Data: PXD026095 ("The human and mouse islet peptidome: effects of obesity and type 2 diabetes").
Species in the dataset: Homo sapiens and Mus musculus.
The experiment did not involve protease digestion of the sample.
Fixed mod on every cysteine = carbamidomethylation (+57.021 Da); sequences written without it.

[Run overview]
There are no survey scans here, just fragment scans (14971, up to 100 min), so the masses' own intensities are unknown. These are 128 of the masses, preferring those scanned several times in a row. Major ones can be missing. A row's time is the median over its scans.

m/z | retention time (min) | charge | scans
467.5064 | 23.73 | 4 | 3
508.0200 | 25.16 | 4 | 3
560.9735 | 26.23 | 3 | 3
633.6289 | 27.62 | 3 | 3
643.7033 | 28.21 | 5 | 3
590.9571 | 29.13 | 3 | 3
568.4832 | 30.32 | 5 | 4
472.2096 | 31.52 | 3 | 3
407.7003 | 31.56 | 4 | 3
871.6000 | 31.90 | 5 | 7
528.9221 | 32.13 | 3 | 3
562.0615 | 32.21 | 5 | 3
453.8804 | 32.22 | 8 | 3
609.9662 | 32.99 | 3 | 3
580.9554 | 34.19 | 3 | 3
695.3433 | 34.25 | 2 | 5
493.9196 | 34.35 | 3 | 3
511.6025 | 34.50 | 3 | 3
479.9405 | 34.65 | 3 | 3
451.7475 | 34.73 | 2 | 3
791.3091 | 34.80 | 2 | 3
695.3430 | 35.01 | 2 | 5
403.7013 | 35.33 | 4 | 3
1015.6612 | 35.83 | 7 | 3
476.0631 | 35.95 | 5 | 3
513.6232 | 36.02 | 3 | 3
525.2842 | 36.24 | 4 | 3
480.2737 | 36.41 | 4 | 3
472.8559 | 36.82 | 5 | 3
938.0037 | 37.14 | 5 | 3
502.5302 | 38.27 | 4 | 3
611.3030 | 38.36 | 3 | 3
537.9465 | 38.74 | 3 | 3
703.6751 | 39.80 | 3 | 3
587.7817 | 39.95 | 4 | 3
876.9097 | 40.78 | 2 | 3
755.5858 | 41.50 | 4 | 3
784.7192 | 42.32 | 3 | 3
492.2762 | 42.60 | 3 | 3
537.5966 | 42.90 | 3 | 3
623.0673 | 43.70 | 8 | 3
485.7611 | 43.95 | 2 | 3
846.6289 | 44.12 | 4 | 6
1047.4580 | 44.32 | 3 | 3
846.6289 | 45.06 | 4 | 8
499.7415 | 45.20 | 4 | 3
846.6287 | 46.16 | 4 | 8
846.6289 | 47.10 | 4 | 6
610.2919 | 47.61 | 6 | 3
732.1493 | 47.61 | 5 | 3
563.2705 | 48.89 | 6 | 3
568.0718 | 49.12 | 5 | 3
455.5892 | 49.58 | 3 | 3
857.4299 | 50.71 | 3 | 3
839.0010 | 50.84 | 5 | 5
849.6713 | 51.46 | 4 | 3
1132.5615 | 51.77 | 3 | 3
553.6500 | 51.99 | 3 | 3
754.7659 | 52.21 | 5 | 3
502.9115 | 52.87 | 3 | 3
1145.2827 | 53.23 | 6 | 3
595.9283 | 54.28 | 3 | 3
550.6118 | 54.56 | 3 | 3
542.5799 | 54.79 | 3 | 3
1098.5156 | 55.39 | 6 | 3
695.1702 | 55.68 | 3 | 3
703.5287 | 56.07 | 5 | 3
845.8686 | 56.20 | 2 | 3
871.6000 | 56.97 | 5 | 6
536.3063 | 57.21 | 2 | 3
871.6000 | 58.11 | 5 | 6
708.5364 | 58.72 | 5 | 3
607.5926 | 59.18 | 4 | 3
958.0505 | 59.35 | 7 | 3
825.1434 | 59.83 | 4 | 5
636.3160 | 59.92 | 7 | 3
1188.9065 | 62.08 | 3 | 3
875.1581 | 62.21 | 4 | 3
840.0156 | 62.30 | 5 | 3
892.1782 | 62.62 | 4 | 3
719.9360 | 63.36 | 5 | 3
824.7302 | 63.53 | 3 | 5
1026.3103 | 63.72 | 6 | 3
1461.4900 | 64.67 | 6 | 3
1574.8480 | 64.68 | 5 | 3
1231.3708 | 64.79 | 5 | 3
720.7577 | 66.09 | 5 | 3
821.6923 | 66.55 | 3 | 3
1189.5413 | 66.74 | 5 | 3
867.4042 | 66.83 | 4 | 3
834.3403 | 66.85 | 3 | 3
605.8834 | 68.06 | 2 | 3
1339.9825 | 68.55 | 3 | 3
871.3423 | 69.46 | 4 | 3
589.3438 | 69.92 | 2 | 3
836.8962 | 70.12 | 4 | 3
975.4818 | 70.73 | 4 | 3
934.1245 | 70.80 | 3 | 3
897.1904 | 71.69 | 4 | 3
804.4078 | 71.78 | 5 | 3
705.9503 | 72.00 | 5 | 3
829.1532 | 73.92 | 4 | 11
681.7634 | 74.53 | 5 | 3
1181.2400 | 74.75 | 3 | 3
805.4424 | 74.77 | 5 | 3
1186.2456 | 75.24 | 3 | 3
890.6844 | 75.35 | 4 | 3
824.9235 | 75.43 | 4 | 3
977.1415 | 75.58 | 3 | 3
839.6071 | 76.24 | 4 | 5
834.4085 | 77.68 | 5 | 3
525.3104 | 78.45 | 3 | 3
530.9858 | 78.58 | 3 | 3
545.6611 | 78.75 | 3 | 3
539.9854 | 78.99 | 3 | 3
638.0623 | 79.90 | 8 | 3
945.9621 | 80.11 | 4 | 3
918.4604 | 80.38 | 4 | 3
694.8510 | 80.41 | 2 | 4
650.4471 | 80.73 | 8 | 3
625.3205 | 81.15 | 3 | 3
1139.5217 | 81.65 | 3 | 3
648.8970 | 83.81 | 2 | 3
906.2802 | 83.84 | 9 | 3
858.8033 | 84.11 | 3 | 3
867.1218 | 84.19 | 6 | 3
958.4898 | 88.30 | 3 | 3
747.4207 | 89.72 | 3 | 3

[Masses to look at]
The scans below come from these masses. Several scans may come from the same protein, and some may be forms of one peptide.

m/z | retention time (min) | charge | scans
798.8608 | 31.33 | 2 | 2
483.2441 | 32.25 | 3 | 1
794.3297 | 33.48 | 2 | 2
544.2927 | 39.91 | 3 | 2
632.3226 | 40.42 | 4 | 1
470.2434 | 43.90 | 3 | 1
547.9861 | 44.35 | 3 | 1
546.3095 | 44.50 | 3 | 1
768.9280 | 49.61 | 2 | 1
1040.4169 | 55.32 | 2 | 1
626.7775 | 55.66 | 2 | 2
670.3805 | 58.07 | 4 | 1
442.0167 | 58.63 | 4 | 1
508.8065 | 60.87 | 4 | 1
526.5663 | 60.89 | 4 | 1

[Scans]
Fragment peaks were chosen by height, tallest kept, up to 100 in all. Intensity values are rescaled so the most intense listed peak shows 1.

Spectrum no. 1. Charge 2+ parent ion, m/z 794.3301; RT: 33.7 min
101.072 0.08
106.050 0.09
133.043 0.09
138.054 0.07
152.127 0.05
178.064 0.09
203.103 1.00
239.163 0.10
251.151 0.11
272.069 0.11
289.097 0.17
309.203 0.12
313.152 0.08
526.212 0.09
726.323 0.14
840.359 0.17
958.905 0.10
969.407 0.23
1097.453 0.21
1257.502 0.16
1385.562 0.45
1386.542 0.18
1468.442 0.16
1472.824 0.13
Match: HLCDSLNEQCQPS - 0.99
Source protein: Pancreatic secretory granule membrane major glycoprotein GP2 (GP2, P55259, Homo sapiens)
Assignments:
- 203.103: y(2)
- 1385.562: b(11)
- 969.407: b(8)
- 1097.453: b(9)
- 840.359: b(7)
- 289.097: internal QC
- 1257.502: b(10)
- 726.323: b(6)
- 251.151: b(2)
- 526.212: b(4)
- 133.043: imm. C(cam)
- 106.050: y(1)
- 313.152: y(3)-H2O
- 101.072: imm. Q

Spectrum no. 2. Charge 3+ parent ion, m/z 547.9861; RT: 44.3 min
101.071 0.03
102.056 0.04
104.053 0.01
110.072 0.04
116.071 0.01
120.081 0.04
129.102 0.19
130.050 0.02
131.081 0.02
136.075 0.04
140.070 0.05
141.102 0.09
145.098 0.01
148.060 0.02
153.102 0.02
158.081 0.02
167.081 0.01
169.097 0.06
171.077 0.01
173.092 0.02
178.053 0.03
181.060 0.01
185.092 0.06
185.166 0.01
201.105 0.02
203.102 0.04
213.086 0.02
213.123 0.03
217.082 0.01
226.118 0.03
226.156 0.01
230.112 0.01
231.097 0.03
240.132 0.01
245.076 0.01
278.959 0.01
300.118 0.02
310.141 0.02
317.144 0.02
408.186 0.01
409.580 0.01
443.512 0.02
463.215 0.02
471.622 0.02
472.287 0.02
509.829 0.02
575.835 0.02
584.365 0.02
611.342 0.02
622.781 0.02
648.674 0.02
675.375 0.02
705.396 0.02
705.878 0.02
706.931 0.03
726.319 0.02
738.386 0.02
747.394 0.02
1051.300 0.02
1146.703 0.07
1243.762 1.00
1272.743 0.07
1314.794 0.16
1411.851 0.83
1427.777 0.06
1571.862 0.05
Match: ETPAPQVPARRLLPP - 0.99
Source protein: ProSAAS (PCSK1N, Q9UHG2, Homo sapiens)
Assignments:
- 1243.762: y(11)
- 1411.851: y(13)
- 1314.794: y(12)
- 141.102: internal PA-CO
- 1146.703: y(10)
- 169.097: internal PA
- 203.102: a(2)
- 102.056: a(1)
- 101.071: imm. Q
- 213.123: y(2)
- 231.097: b(2)
- 226.118: internal PQ
- 213.086: b(2)-H2O
- 509.829: y(9) 2+
- 310.141: b(3)-H2O
- 116.071: y(1)

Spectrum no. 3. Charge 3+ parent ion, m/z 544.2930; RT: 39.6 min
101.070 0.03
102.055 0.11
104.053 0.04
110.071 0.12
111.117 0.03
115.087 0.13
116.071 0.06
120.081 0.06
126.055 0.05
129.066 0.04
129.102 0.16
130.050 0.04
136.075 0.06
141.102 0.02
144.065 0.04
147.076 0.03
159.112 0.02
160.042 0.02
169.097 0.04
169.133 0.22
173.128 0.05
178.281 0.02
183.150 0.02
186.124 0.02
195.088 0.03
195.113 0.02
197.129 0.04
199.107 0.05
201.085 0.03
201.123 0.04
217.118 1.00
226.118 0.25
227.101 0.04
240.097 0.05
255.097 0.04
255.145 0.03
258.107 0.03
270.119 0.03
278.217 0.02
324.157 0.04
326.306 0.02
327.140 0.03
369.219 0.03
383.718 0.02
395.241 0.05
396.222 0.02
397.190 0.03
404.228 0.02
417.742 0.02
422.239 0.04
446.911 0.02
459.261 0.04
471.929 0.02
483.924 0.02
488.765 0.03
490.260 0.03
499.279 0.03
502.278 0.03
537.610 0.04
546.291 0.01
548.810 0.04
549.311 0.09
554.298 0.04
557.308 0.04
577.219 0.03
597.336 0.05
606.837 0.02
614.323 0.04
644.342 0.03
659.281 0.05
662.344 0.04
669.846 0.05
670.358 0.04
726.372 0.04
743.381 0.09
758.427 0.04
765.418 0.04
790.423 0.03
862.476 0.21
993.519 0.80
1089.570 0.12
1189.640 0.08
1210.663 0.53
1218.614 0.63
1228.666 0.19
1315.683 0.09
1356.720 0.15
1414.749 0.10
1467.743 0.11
Match: KGGKPEPPAMPQPVPT - 0.99
Source protein: Small ribosomal subunit protein uS3 (RPS3, P23396, Homo sapiens)
Assignments:
- 217.118: y(2)
- 993.519: b(10)
- 1218.614: b(12)
- 226.118: b(3)-NH3
- 169.133: internal PV-CO
- 862.476: b(9)
- 102.055: y(1)-H2O
- 1414.749: b(14)
- 1315.683: b(13)
- 743.381: y(15)-NH3 2+
- 597.336: b(6)
- 199.107: y(2)-H2O
- 227.101: internal PE
- 169.097: b(2)-NH3
- 197.129: internal PV
- 324.157: internal PEP
- 422.239: internal PQPV
- 104.053: imm. M
- 101.070: imm. Q
- 397.190: internal PPAM
- 186.124: b(2)
- 396.222: b(8) 2+
- 195.113: internal PP

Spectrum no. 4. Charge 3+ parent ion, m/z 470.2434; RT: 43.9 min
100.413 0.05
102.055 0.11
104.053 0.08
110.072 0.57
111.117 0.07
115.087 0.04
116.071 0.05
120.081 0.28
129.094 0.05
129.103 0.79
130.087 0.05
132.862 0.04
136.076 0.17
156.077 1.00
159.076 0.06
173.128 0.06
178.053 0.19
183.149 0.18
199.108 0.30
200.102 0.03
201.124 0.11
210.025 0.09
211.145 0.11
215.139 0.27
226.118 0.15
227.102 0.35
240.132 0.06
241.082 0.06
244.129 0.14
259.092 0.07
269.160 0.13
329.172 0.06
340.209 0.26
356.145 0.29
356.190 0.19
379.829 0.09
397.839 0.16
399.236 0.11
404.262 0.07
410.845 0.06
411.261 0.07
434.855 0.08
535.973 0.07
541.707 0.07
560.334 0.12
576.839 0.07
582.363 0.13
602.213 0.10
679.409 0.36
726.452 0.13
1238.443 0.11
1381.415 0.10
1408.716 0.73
Match: PEEMDKPLISLH - 0.99
Source protein: Metalloreductase STEAP3 (STEAP3, Q658P3, Homo sapiens)
Assignments:
- 156.077: y(1)
- 1408.716: parent
- 110.072: imm. H
- 679.409: y(6)
- 227.102: b(2)
- 199.108: a(2)
- 356.145: b(3)
- 340.209: y(6) 2+
- 356.190: y(3)
- 183.149: internal PL-CO
- 244.129: internal DK
- 269.160: y(2)
- 582.363: y(5)
- 102.055: imm. E
- 201.124: internal IS
- 211.145: internal PL
- 602.213: b(5)
- 104.053: imm. M
- 259.092: internal EE
- 411.261: internal PLIS
- 404.262: y(7) 2+
- 173.128: internal IS-CO
- 241.082: internal EE-H2O

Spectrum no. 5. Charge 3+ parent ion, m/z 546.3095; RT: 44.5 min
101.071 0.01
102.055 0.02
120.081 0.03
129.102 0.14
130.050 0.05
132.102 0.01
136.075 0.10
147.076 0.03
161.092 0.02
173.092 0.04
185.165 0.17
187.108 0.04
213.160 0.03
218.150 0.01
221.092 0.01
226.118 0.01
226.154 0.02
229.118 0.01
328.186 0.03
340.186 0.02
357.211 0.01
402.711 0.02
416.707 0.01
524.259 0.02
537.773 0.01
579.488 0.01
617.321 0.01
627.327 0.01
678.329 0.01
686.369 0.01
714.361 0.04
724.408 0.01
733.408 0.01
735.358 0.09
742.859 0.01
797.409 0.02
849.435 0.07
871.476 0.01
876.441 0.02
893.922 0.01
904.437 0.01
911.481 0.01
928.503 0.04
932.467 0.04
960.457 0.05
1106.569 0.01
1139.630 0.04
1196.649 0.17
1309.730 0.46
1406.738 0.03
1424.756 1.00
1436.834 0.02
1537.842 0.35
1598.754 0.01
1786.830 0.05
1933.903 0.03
Match: VLDLGPITRRGAQSPG - 0.90
Source protein: Pancreatic secretory granule membrane major glycoprotein GP2 (GP2, P55259, Homo sapiens)
Assignments:
- 1424.756: y(14)
- 1309.730: y(13)
- 1537.842: y(15)
- 1196.649: y(12)
- 185.165: a(2)
- 1139.630: y(11)
- 173.092: y(2)
- 213.160: b(2)
- 1406.738: y(14)-H2O
- 328.186: b(3)
- 911.481: y(9)-H2O
- 101.071: imm. Q
- 724.408: b(14)-NH3 2+
- 229.118: internal LD

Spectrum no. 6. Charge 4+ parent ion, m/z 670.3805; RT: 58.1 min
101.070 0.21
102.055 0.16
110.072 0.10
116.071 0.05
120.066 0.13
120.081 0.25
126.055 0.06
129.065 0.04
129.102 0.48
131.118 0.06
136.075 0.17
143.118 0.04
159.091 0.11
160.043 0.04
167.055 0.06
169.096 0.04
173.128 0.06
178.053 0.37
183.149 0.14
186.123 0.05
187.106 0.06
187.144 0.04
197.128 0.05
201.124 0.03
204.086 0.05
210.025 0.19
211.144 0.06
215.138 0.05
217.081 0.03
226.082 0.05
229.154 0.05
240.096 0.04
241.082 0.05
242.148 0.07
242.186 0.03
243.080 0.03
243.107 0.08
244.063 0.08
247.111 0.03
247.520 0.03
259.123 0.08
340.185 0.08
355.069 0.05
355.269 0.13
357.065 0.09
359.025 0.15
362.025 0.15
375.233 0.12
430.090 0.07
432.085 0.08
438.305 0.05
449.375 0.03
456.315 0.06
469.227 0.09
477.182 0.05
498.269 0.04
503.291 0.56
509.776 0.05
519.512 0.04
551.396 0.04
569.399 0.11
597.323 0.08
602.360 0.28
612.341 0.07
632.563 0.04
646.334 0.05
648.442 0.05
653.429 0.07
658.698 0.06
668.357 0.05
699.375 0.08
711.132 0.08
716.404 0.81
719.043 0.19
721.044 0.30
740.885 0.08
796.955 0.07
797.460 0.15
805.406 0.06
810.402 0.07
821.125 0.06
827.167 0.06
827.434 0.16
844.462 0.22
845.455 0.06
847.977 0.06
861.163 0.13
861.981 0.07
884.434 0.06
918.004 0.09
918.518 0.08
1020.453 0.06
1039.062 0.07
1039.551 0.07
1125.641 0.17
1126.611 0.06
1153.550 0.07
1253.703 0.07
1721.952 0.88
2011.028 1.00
Match: KLITINQQWKPIEELQNVQRVT - 0.99
Source protein: Normal mucosa of esophagus-specific gene 1 protein (NMES1, Q9C002, Homo sapiens)
Assignments:
- 1721.952: b(14)
- 716.404: y(6)
- 503.291: y(4)
- 602.360: y(5)
- 844.462: y(7)
- 101.070: imm. Q
- 1125.641: b(9)
- 102.055: y(1)-H2O
- 827.434: y(7)-NH3
- 120.066: y(1)
- 355.269: b(3)
- 375.233: y(3)
- 569.399: b(5)
- 159.091: imm. W
- 469.227: internal PIEE
- 699.375: y(6)-NH3
- 340.185: internal PIE
- 612.341: b(15) 3+
- 1039.062: b(17) 2+
- 796.955: b(13) 2+
- 456.315: b(4)
- 438.305: b(4)-H2O
- 551.396: b(5)-H2O
- 201.124: y(2)-H2O
- 242.186: b(2)

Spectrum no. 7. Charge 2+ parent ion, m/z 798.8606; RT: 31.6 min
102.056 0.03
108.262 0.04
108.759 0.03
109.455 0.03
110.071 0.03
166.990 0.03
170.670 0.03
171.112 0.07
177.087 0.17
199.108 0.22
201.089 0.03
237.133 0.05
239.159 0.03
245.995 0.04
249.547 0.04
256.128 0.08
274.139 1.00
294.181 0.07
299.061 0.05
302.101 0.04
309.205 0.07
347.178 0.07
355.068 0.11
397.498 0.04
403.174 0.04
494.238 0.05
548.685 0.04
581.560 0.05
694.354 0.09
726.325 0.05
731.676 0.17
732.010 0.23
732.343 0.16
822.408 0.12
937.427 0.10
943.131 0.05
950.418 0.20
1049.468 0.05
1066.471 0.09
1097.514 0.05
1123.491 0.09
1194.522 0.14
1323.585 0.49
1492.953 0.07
Match: HVQESLQDEGAEPTG - 0.99
Source protein: Ezrin (EZR, P15311, Homo sapiens)
Assignments:
- 274.139: y(3)
- 1323.585: b(12)
- 199.108: internal PT
- 177.087: y(2)
- 1194.522: b(11)
- 822.408: b(7)
- 937.427: b(8)
- 694.354: b(6)
- 1123.491: b(10)
- 1066.471: b(9)
- 256.128: y(3)-H2O
- 347.178: b(3)-H2O
- 171.112: internal PT-CO
- 237.133: b(2)
- 1049.468: b(9)-NH3
- 494.238: b(4)
- 110.071: imm. H
- 102.056: imm. E

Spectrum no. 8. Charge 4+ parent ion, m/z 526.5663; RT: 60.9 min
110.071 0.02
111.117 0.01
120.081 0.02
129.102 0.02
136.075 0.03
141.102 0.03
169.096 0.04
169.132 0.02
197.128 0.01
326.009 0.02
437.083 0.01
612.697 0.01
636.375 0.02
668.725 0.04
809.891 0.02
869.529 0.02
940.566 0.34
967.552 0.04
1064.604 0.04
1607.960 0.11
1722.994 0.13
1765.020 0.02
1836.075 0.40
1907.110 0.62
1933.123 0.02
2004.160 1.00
Match: VPAIDLARVLDLGPITRRGA - 0.90
Source protein: Pancreatic secretory granule membrane major glycoprotein GP2 (GP2, P55259, Homo sapiens)
Assignments:
- 2004.160: y(19)
- 1907.110: y(18)
- 1836.075: y(17)
- 940.566: y(9)
- 1722.994: y(16)
- 1607.960: y(15)
- 169.096: internal PA
- 668.725: y(19) 3+
- 141.102: internal PA-CO
- 636.375: y(18) 3+
- 169.132: a(2)
- 612.697: y(17) 3+
- 197.128: b(2)

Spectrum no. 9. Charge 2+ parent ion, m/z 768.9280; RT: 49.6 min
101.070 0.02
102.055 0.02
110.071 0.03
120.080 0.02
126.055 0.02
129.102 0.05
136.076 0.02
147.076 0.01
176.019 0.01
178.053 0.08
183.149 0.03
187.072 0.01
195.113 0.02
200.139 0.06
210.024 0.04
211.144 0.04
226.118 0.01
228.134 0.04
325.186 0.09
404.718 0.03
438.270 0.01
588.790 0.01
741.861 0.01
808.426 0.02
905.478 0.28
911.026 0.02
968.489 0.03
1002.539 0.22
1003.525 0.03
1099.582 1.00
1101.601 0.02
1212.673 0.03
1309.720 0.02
Match: NLPLPPPPPPRGGDL - 0.90
Source protein: Heterogeneous nuclear ribonucleoprotein K (HNRNPK, P61978, Homo sapiens)
Assignments:
- 1099.582: y(11)
- 905.478: y(9)
- 1002.539: y(10)
- 325.186: b(3)
- 200.139: a(2)
- 228.134: b(2)
- 211.144: internal LP
- 183.149: internal LP-CO
- 404.718: y(8) 2+
- 1212.673: y(12)
- 1309.720: y(13)
- 808.426: y(8)
- 195.113: internal PP
- 438.270: b(4)

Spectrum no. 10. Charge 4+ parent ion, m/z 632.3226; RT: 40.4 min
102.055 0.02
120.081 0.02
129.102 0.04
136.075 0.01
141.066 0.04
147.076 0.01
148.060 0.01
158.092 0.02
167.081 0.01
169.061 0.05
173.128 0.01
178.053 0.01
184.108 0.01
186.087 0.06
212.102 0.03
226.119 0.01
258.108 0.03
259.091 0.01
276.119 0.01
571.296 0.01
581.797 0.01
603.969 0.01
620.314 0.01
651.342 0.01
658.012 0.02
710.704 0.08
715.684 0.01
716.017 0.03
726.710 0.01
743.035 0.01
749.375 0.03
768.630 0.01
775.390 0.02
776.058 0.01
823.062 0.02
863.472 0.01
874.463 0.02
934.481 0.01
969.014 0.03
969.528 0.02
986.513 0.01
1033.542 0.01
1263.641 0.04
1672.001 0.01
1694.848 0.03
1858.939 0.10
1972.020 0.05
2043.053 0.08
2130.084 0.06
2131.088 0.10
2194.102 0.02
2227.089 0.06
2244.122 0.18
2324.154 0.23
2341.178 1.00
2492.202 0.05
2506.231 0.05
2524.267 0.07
Match: ANPNSAIFGGARPREEVVQKEQE - 0.90
Source protein: Eukaryotic translation initiation factor 4H (EIF4H, Q15056, Homo sapiens)
Assignments:
- 2341.178: y(21)
- 2324.154: y(21)-NH3
- 2244.122: y(20)
- 2131.088: y(19) isotope
- 1858.939: y(16)
- 2043.053: y(18)
- 710.704: y(19) 3+
- 186.087: b(2)
- 2227.089: y(20)-NH3
- 2130.084: y(19)
- 1972.020: y(17)
- 169.061: b(2)-NH3
- 1263.641: parent 2+
- 212.102: internal NP
- 258.108: y(2)-H2O
- 1694.848: y(15)-NH3
- 102.055: imm. E
- 158.092: a(2)
- 658.012: y(17) 3+
- 120.081: imm. F
- 276.119: y(2)
- 986.513: y(17) 2+
- 571.296: y(15) 3+
- 184.108: internal NP-CO
- 148.060: y(1)
- 620.314: y(16) 3+
- 259.091: y(2)-NH3

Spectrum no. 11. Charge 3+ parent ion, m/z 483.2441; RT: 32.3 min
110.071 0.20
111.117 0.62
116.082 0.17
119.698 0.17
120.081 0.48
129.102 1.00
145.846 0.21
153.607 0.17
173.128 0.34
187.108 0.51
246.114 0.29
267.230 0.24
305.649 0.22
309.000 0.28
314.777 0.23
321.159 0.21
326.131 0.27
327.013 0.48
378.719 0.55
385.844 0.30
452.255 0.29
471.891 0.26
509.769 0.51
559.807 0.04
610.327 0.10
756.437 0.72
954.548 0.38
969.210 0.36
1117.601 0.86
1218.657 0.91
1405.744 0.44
Match: NDTVDFPKRTSPA - 0.99
Source protein: Catenin delta-1 (CTNND1, O60716, Homo sapiens)
Assignments:
- 1218.657: y(11)
- 1117.601: y(10)
- 756.437: y(7)
- 378.719: y(7) 2+
- 509.769: y(9) 2+
- 187.108: y(2)
- 120.081: imm. F
- 452.255: y(8) 2+

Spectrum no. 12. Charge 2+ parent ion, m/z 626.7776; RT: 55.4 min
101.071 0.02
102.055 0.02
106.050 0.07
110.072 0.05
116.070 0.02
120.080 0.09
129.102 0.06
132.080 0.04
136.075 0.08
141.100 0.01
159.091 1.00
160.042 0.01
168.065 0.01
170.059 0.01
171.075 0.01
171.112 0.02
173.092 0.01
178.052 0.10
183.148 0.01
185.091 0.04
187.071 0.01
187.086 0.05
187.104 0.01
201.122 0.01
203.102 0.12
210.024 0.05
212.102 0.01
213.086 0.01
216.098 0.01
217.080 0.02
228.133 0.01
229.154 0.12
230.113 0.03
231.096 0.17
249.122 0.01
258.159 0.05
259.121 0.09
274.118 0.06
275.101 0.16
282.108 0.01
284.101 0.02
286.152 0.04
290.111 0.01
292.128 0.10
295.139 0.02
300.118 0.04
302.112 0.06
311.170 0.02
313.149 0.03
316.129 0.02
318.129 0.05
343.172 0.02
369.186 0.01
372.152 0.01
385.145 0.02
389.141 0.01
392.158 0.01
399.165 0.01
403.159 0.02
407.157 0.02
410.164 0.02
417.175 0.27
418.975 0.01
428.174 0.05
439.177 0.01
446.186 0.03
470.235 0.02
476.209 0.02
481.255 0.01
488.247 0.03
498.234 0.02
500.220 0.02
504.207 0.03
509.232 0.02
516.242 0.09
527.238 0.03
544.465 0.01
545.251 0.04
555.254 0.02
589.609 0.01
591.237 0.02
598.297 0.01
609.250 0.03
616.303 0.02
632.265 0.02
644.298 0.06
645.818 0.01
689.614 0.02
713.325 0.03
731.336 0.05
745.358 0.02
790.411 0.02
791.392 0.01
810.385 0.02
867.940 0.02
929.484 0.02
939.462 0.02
Match: TEWVGATTDWS - 0.99
Source protein: Small ribosomal subunit protein uS2B (RPSA2, A0A8I5KQE6, Homo sapiens) (or a close relative)
Assignments:
- 159.091: imm. W
- 417.175: b(3)
- 231.096: b(2)
- 203.102: a(2)
- 292.128: y(2)
- 516.242: b(4)
- 106.050: y(1)
- 644.298: b(6)
- 274.118: y(2)-H2O
- 302.112: internal DW
- 258.159: internal WV-CO
- 318.129: internal TTD
- 286.152: internal WV
- 300.118: internal TTD-H2O
- 609.250: y(5)
- 230.113: internal GAT
- 504.207: internal TTDW
- 488.247: a(4)
- 403.159: internal TDW
- 316.129: internal EW
- 555.254: b(5)-H2O
- 102.055: imm. E
- 616.303: a(6)
- 217.080: internal TD
- 745.358: b(7)
- 591.237: y(5)-H2O
- 407.157: y(3)
- 498.234: b(4)-H2O
- 212.102: internal GAT-H2O
- 213.086: b(2)-H2O
- 399.165: b(3)-H2O
- 173.092: internal AT
- 389.141: y(3)-H2O
- 228.133: internal VGA

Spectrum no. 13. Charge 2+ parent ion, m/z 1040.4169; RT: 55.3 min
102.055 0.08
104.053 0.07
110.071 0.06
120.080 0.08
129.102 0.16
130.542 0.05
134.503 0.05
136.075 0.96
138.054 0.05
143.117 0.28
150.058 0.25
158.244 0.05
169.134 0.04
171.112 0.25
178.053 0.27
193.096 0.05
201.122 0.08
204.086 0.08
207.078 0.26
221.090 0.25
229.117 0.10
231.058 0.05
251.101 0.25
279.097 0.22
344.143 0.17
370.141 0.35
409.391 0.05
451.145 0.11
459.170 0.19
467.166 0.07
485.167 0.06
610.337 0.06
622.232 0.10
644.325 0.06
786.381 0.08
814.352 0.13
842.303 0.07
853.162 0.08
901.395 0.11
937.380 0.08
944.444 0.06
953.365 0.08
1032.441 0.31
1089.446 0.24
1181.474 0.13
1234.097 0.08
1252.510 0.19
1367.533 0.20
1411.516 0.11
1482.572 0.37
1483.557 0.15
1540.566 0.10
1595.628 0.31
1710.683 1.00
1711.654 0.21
Match: GLEDDQRSMGYDDLDYGM - 0.99
Source protein: Catenin delta-1 (CTNND1, O60716, Homo sapiens)
Assignments:
- 1710.683: b(15)
- 136.075: imm. Y
- 1482.572: b(13)
- 370.141: y(3)
- 1032.441: b(9)
- 143.117: a(2)
- 207.078: y(2)
- 221.090: internal GY
- 171.112: b(2)
- 150.058: y(1)
- 251.101: internal YD-CO
- 279.097: internal YD
- 1252.510: b(11)
- 459.170: internal DDLD
- 344.143: internal DDL
- 451.145: internal GYDD
- 901.395: b(8)
- 229.117: internal DL
- 102.055: imm. E
- 201.122: internal DL-CO
- 937.380: b(16) 2+
- 104.053: imm. M
- 485.167: y(4)
- 193.096: internal GY-CO
- 231.058: internal DD

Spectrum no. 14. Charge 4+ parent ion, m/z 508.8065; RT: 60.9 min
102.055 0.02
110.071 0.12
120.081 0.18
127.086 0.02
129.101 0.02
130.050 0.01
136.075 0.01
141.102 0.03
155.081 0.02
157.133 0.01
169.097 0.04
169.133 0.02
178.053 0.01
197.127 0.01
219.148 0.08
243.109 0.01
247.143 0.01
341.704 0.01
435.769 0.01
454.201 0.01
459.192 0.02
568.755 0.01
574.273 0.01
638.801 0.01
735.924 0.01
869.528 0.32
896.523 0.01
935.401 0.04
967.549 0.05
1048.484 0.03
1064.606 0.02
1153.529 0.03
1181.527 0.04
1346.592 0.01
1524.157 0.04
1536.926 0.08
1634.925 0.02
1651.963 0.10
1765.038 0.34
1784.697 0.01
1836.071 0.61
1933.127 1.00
Compared with scan 8, the neutral mass is about 71.04 Da lighter. The peaks in common include scan 8's b(2). Moved by the same mass: scan 8's y(9) to 869.528 (y(8) here), y(15) to 1536.926 (y(14) here), y(16) to 1651.963 (y(15) here), y(17) to 1765.038 (y(16) here), y(18) to 1836.071 (y(17) here).
Match: VPAIDLARVLDLGPITRRG - 0.90
Source protein: Pancreatic secretory granule membrane major glycoprotein GP2 (GP2, P55259, Homo sapiens)
Assignments:
- 1933.127: y(18)
- 1836.071: y(17)
- 1765.038: y(16)
- 869.528: y(8)
- 1651.963: y(15)
- 1536.926: y(14)
- 169.097: internal PA
- 141.102: internal PA-CO
- 127.086: internal GP-CO
- 1634.925: y(15)-NH3
- 155.081: internal GP
- 169.133: a(2)
- 197.127: b(2)
- 341.704: y(6)-NH3 2+

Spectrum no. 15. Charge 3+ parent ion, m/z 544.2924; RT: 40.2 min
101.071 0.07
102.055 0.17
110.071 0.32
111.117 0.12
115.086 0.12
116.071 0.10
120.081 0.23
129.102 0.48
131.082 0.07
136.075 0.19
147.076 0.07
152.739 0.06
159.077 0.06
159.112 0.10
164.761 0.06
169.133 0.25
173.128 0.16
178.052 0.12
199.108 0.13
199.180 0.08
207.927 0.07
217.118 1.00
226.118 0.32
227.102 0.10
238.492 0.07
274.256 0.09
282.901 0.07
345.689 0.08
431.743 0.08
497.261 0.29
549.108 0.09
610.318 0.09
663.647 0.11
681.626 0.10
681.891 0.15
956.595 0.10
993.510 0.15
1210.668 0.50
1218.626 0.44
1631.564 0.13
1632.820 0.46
Same precursor as scan 3. Recurring here: that scan's b(10), b(12) and y(2).
Match: KGGKPEPPAMPQPVPT - 0.90
Source protein: Small ribosomal subunit protein uS3 (RPS3, P23396, Homo sapiens)
Assignments:
- 217.118: y(2)
- 1218.626: b(12)
- 226.118: b(3)-NH3
- 497.261: b(10) 2+
- 102.055: y(1)-H2O
- 993.510: b(10)
- 199.108: y(2)-H2O
- 431.743: b(9) 2+
- 101.071: imm. Q

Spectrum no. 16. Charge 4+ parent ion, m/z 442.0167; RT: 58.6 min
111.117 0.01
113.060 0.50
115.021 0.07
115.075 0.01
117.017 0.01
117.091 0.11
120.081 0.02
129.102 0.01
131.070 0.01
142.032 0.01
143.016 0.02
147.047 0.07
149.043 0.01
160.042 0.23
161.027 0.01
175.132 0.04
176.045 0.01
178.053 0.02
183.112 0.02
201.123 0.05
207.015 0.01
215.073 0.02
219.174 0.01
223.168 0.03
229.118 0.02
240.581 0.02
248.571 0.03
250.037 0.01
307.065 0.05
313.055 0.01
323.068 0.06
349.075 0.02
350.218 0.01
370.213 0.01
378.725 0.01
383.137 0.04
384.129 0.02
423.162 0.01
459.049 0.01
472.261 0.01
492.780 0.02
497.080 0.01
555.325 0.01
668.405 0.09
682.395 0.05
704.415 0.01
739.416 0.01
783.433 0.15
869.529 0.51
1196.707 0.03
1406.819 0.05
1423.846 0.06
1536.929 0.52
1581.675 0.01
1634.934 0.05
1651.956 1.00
Compared with scan 14, this peptide measures about 267.16 Da lighter. The peaks in common include that scan's y(8), y(14) and y(15).
Match: IDLARVLDLGPITRRG - 0.99
Source protein: Pancreatic secretory granule membrane major glycoprotein GP2 (GP2, P55259, Homo sapiens)
Assignments:
- 1651.956: y(15)
- 1536.929: y(14)
- 869.529: y(8)
- 668.405: b(6)
- 1423.846: y(13)
- 201.123: a(2)
- 682.395: y(6)-NH3
- 1634.934: y(15)-NH3
- 1406.819: y(13)-NH3
- 1196.707: y(11)
- 492.780: y(9) 2+
- 229.118: b(2)
- 472.261: y(4)-NH3
- 739.416: y(7)-NH3
- 370.213: y(7)-NH3 2+
- 350.218: y(6) 2+
- 378.725: y(7) 2+

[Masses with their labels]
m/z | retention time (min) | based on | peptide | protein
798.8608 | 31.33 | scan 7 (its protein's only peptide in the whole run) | HVQESLQDEGAEPTG | EZR (rests on one peptide)
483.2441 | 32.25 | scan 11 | NDTVDFPKRTSPA | CTNND1
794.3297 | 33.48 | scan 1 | HLCDSLNEQCQPS | GP2
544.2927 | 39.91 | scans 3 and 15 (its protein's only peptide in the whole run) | KGGKPEPPAMPQPVPT | RPS3 (rests on one peptide)
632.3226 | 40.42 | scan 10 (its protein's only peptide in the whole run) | ANPNSAIFGGARPREEVVQKEQE | EIF4H (rests on one peptide)
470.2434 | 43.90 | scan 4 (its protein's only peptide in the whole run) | PEEMDKPLISLH | STEAP3 (rests on one peptide)
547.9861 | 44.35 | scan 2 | ETPAPQVPARRLLPP | PCSK1N
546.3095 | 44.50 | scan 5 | VLDLGPITRRGAQSPG | GP2
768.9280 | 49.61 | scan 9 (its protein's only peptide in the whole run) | NLPLPPPPPPRGGDL | HNRNPK (rests on one peptide)
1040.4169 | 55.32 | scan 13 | GLEDDQRSMGYDDLDYGM | CTNND1
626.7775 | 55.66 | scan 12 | TEWVGATTDWS | RPSA2 (or a close relative)
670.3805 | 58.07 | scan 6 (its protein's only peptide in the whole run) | KLITINQQWKPIEELQNVQRVT | NMES1 (rests on one peptide)
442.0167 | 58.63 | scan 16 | IDLARVLDLGPITRRG | GP2
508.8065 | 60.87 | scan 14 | VPAIDLARVLDLGPITRRG | GP2
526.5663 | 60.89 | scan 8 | VPAIDLARVLDLGPITRRGA | GP2

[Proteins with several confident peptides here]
- Scans 1, 5, 8, 14 and 16: 5 peptides of Pancreatic secretory granule membrane major glycoprotein GP2 (GP2, P55259, Homo sapiens). These scans cover residues 464-476 and 486-509 of its 537 residues.
- Scans 11 and 13: 2 peptides of Catenin delta-1 (CTNND1, O60716, Homo sapiens). These scans cover residues 281-298 and 641-653 of its 968 residues.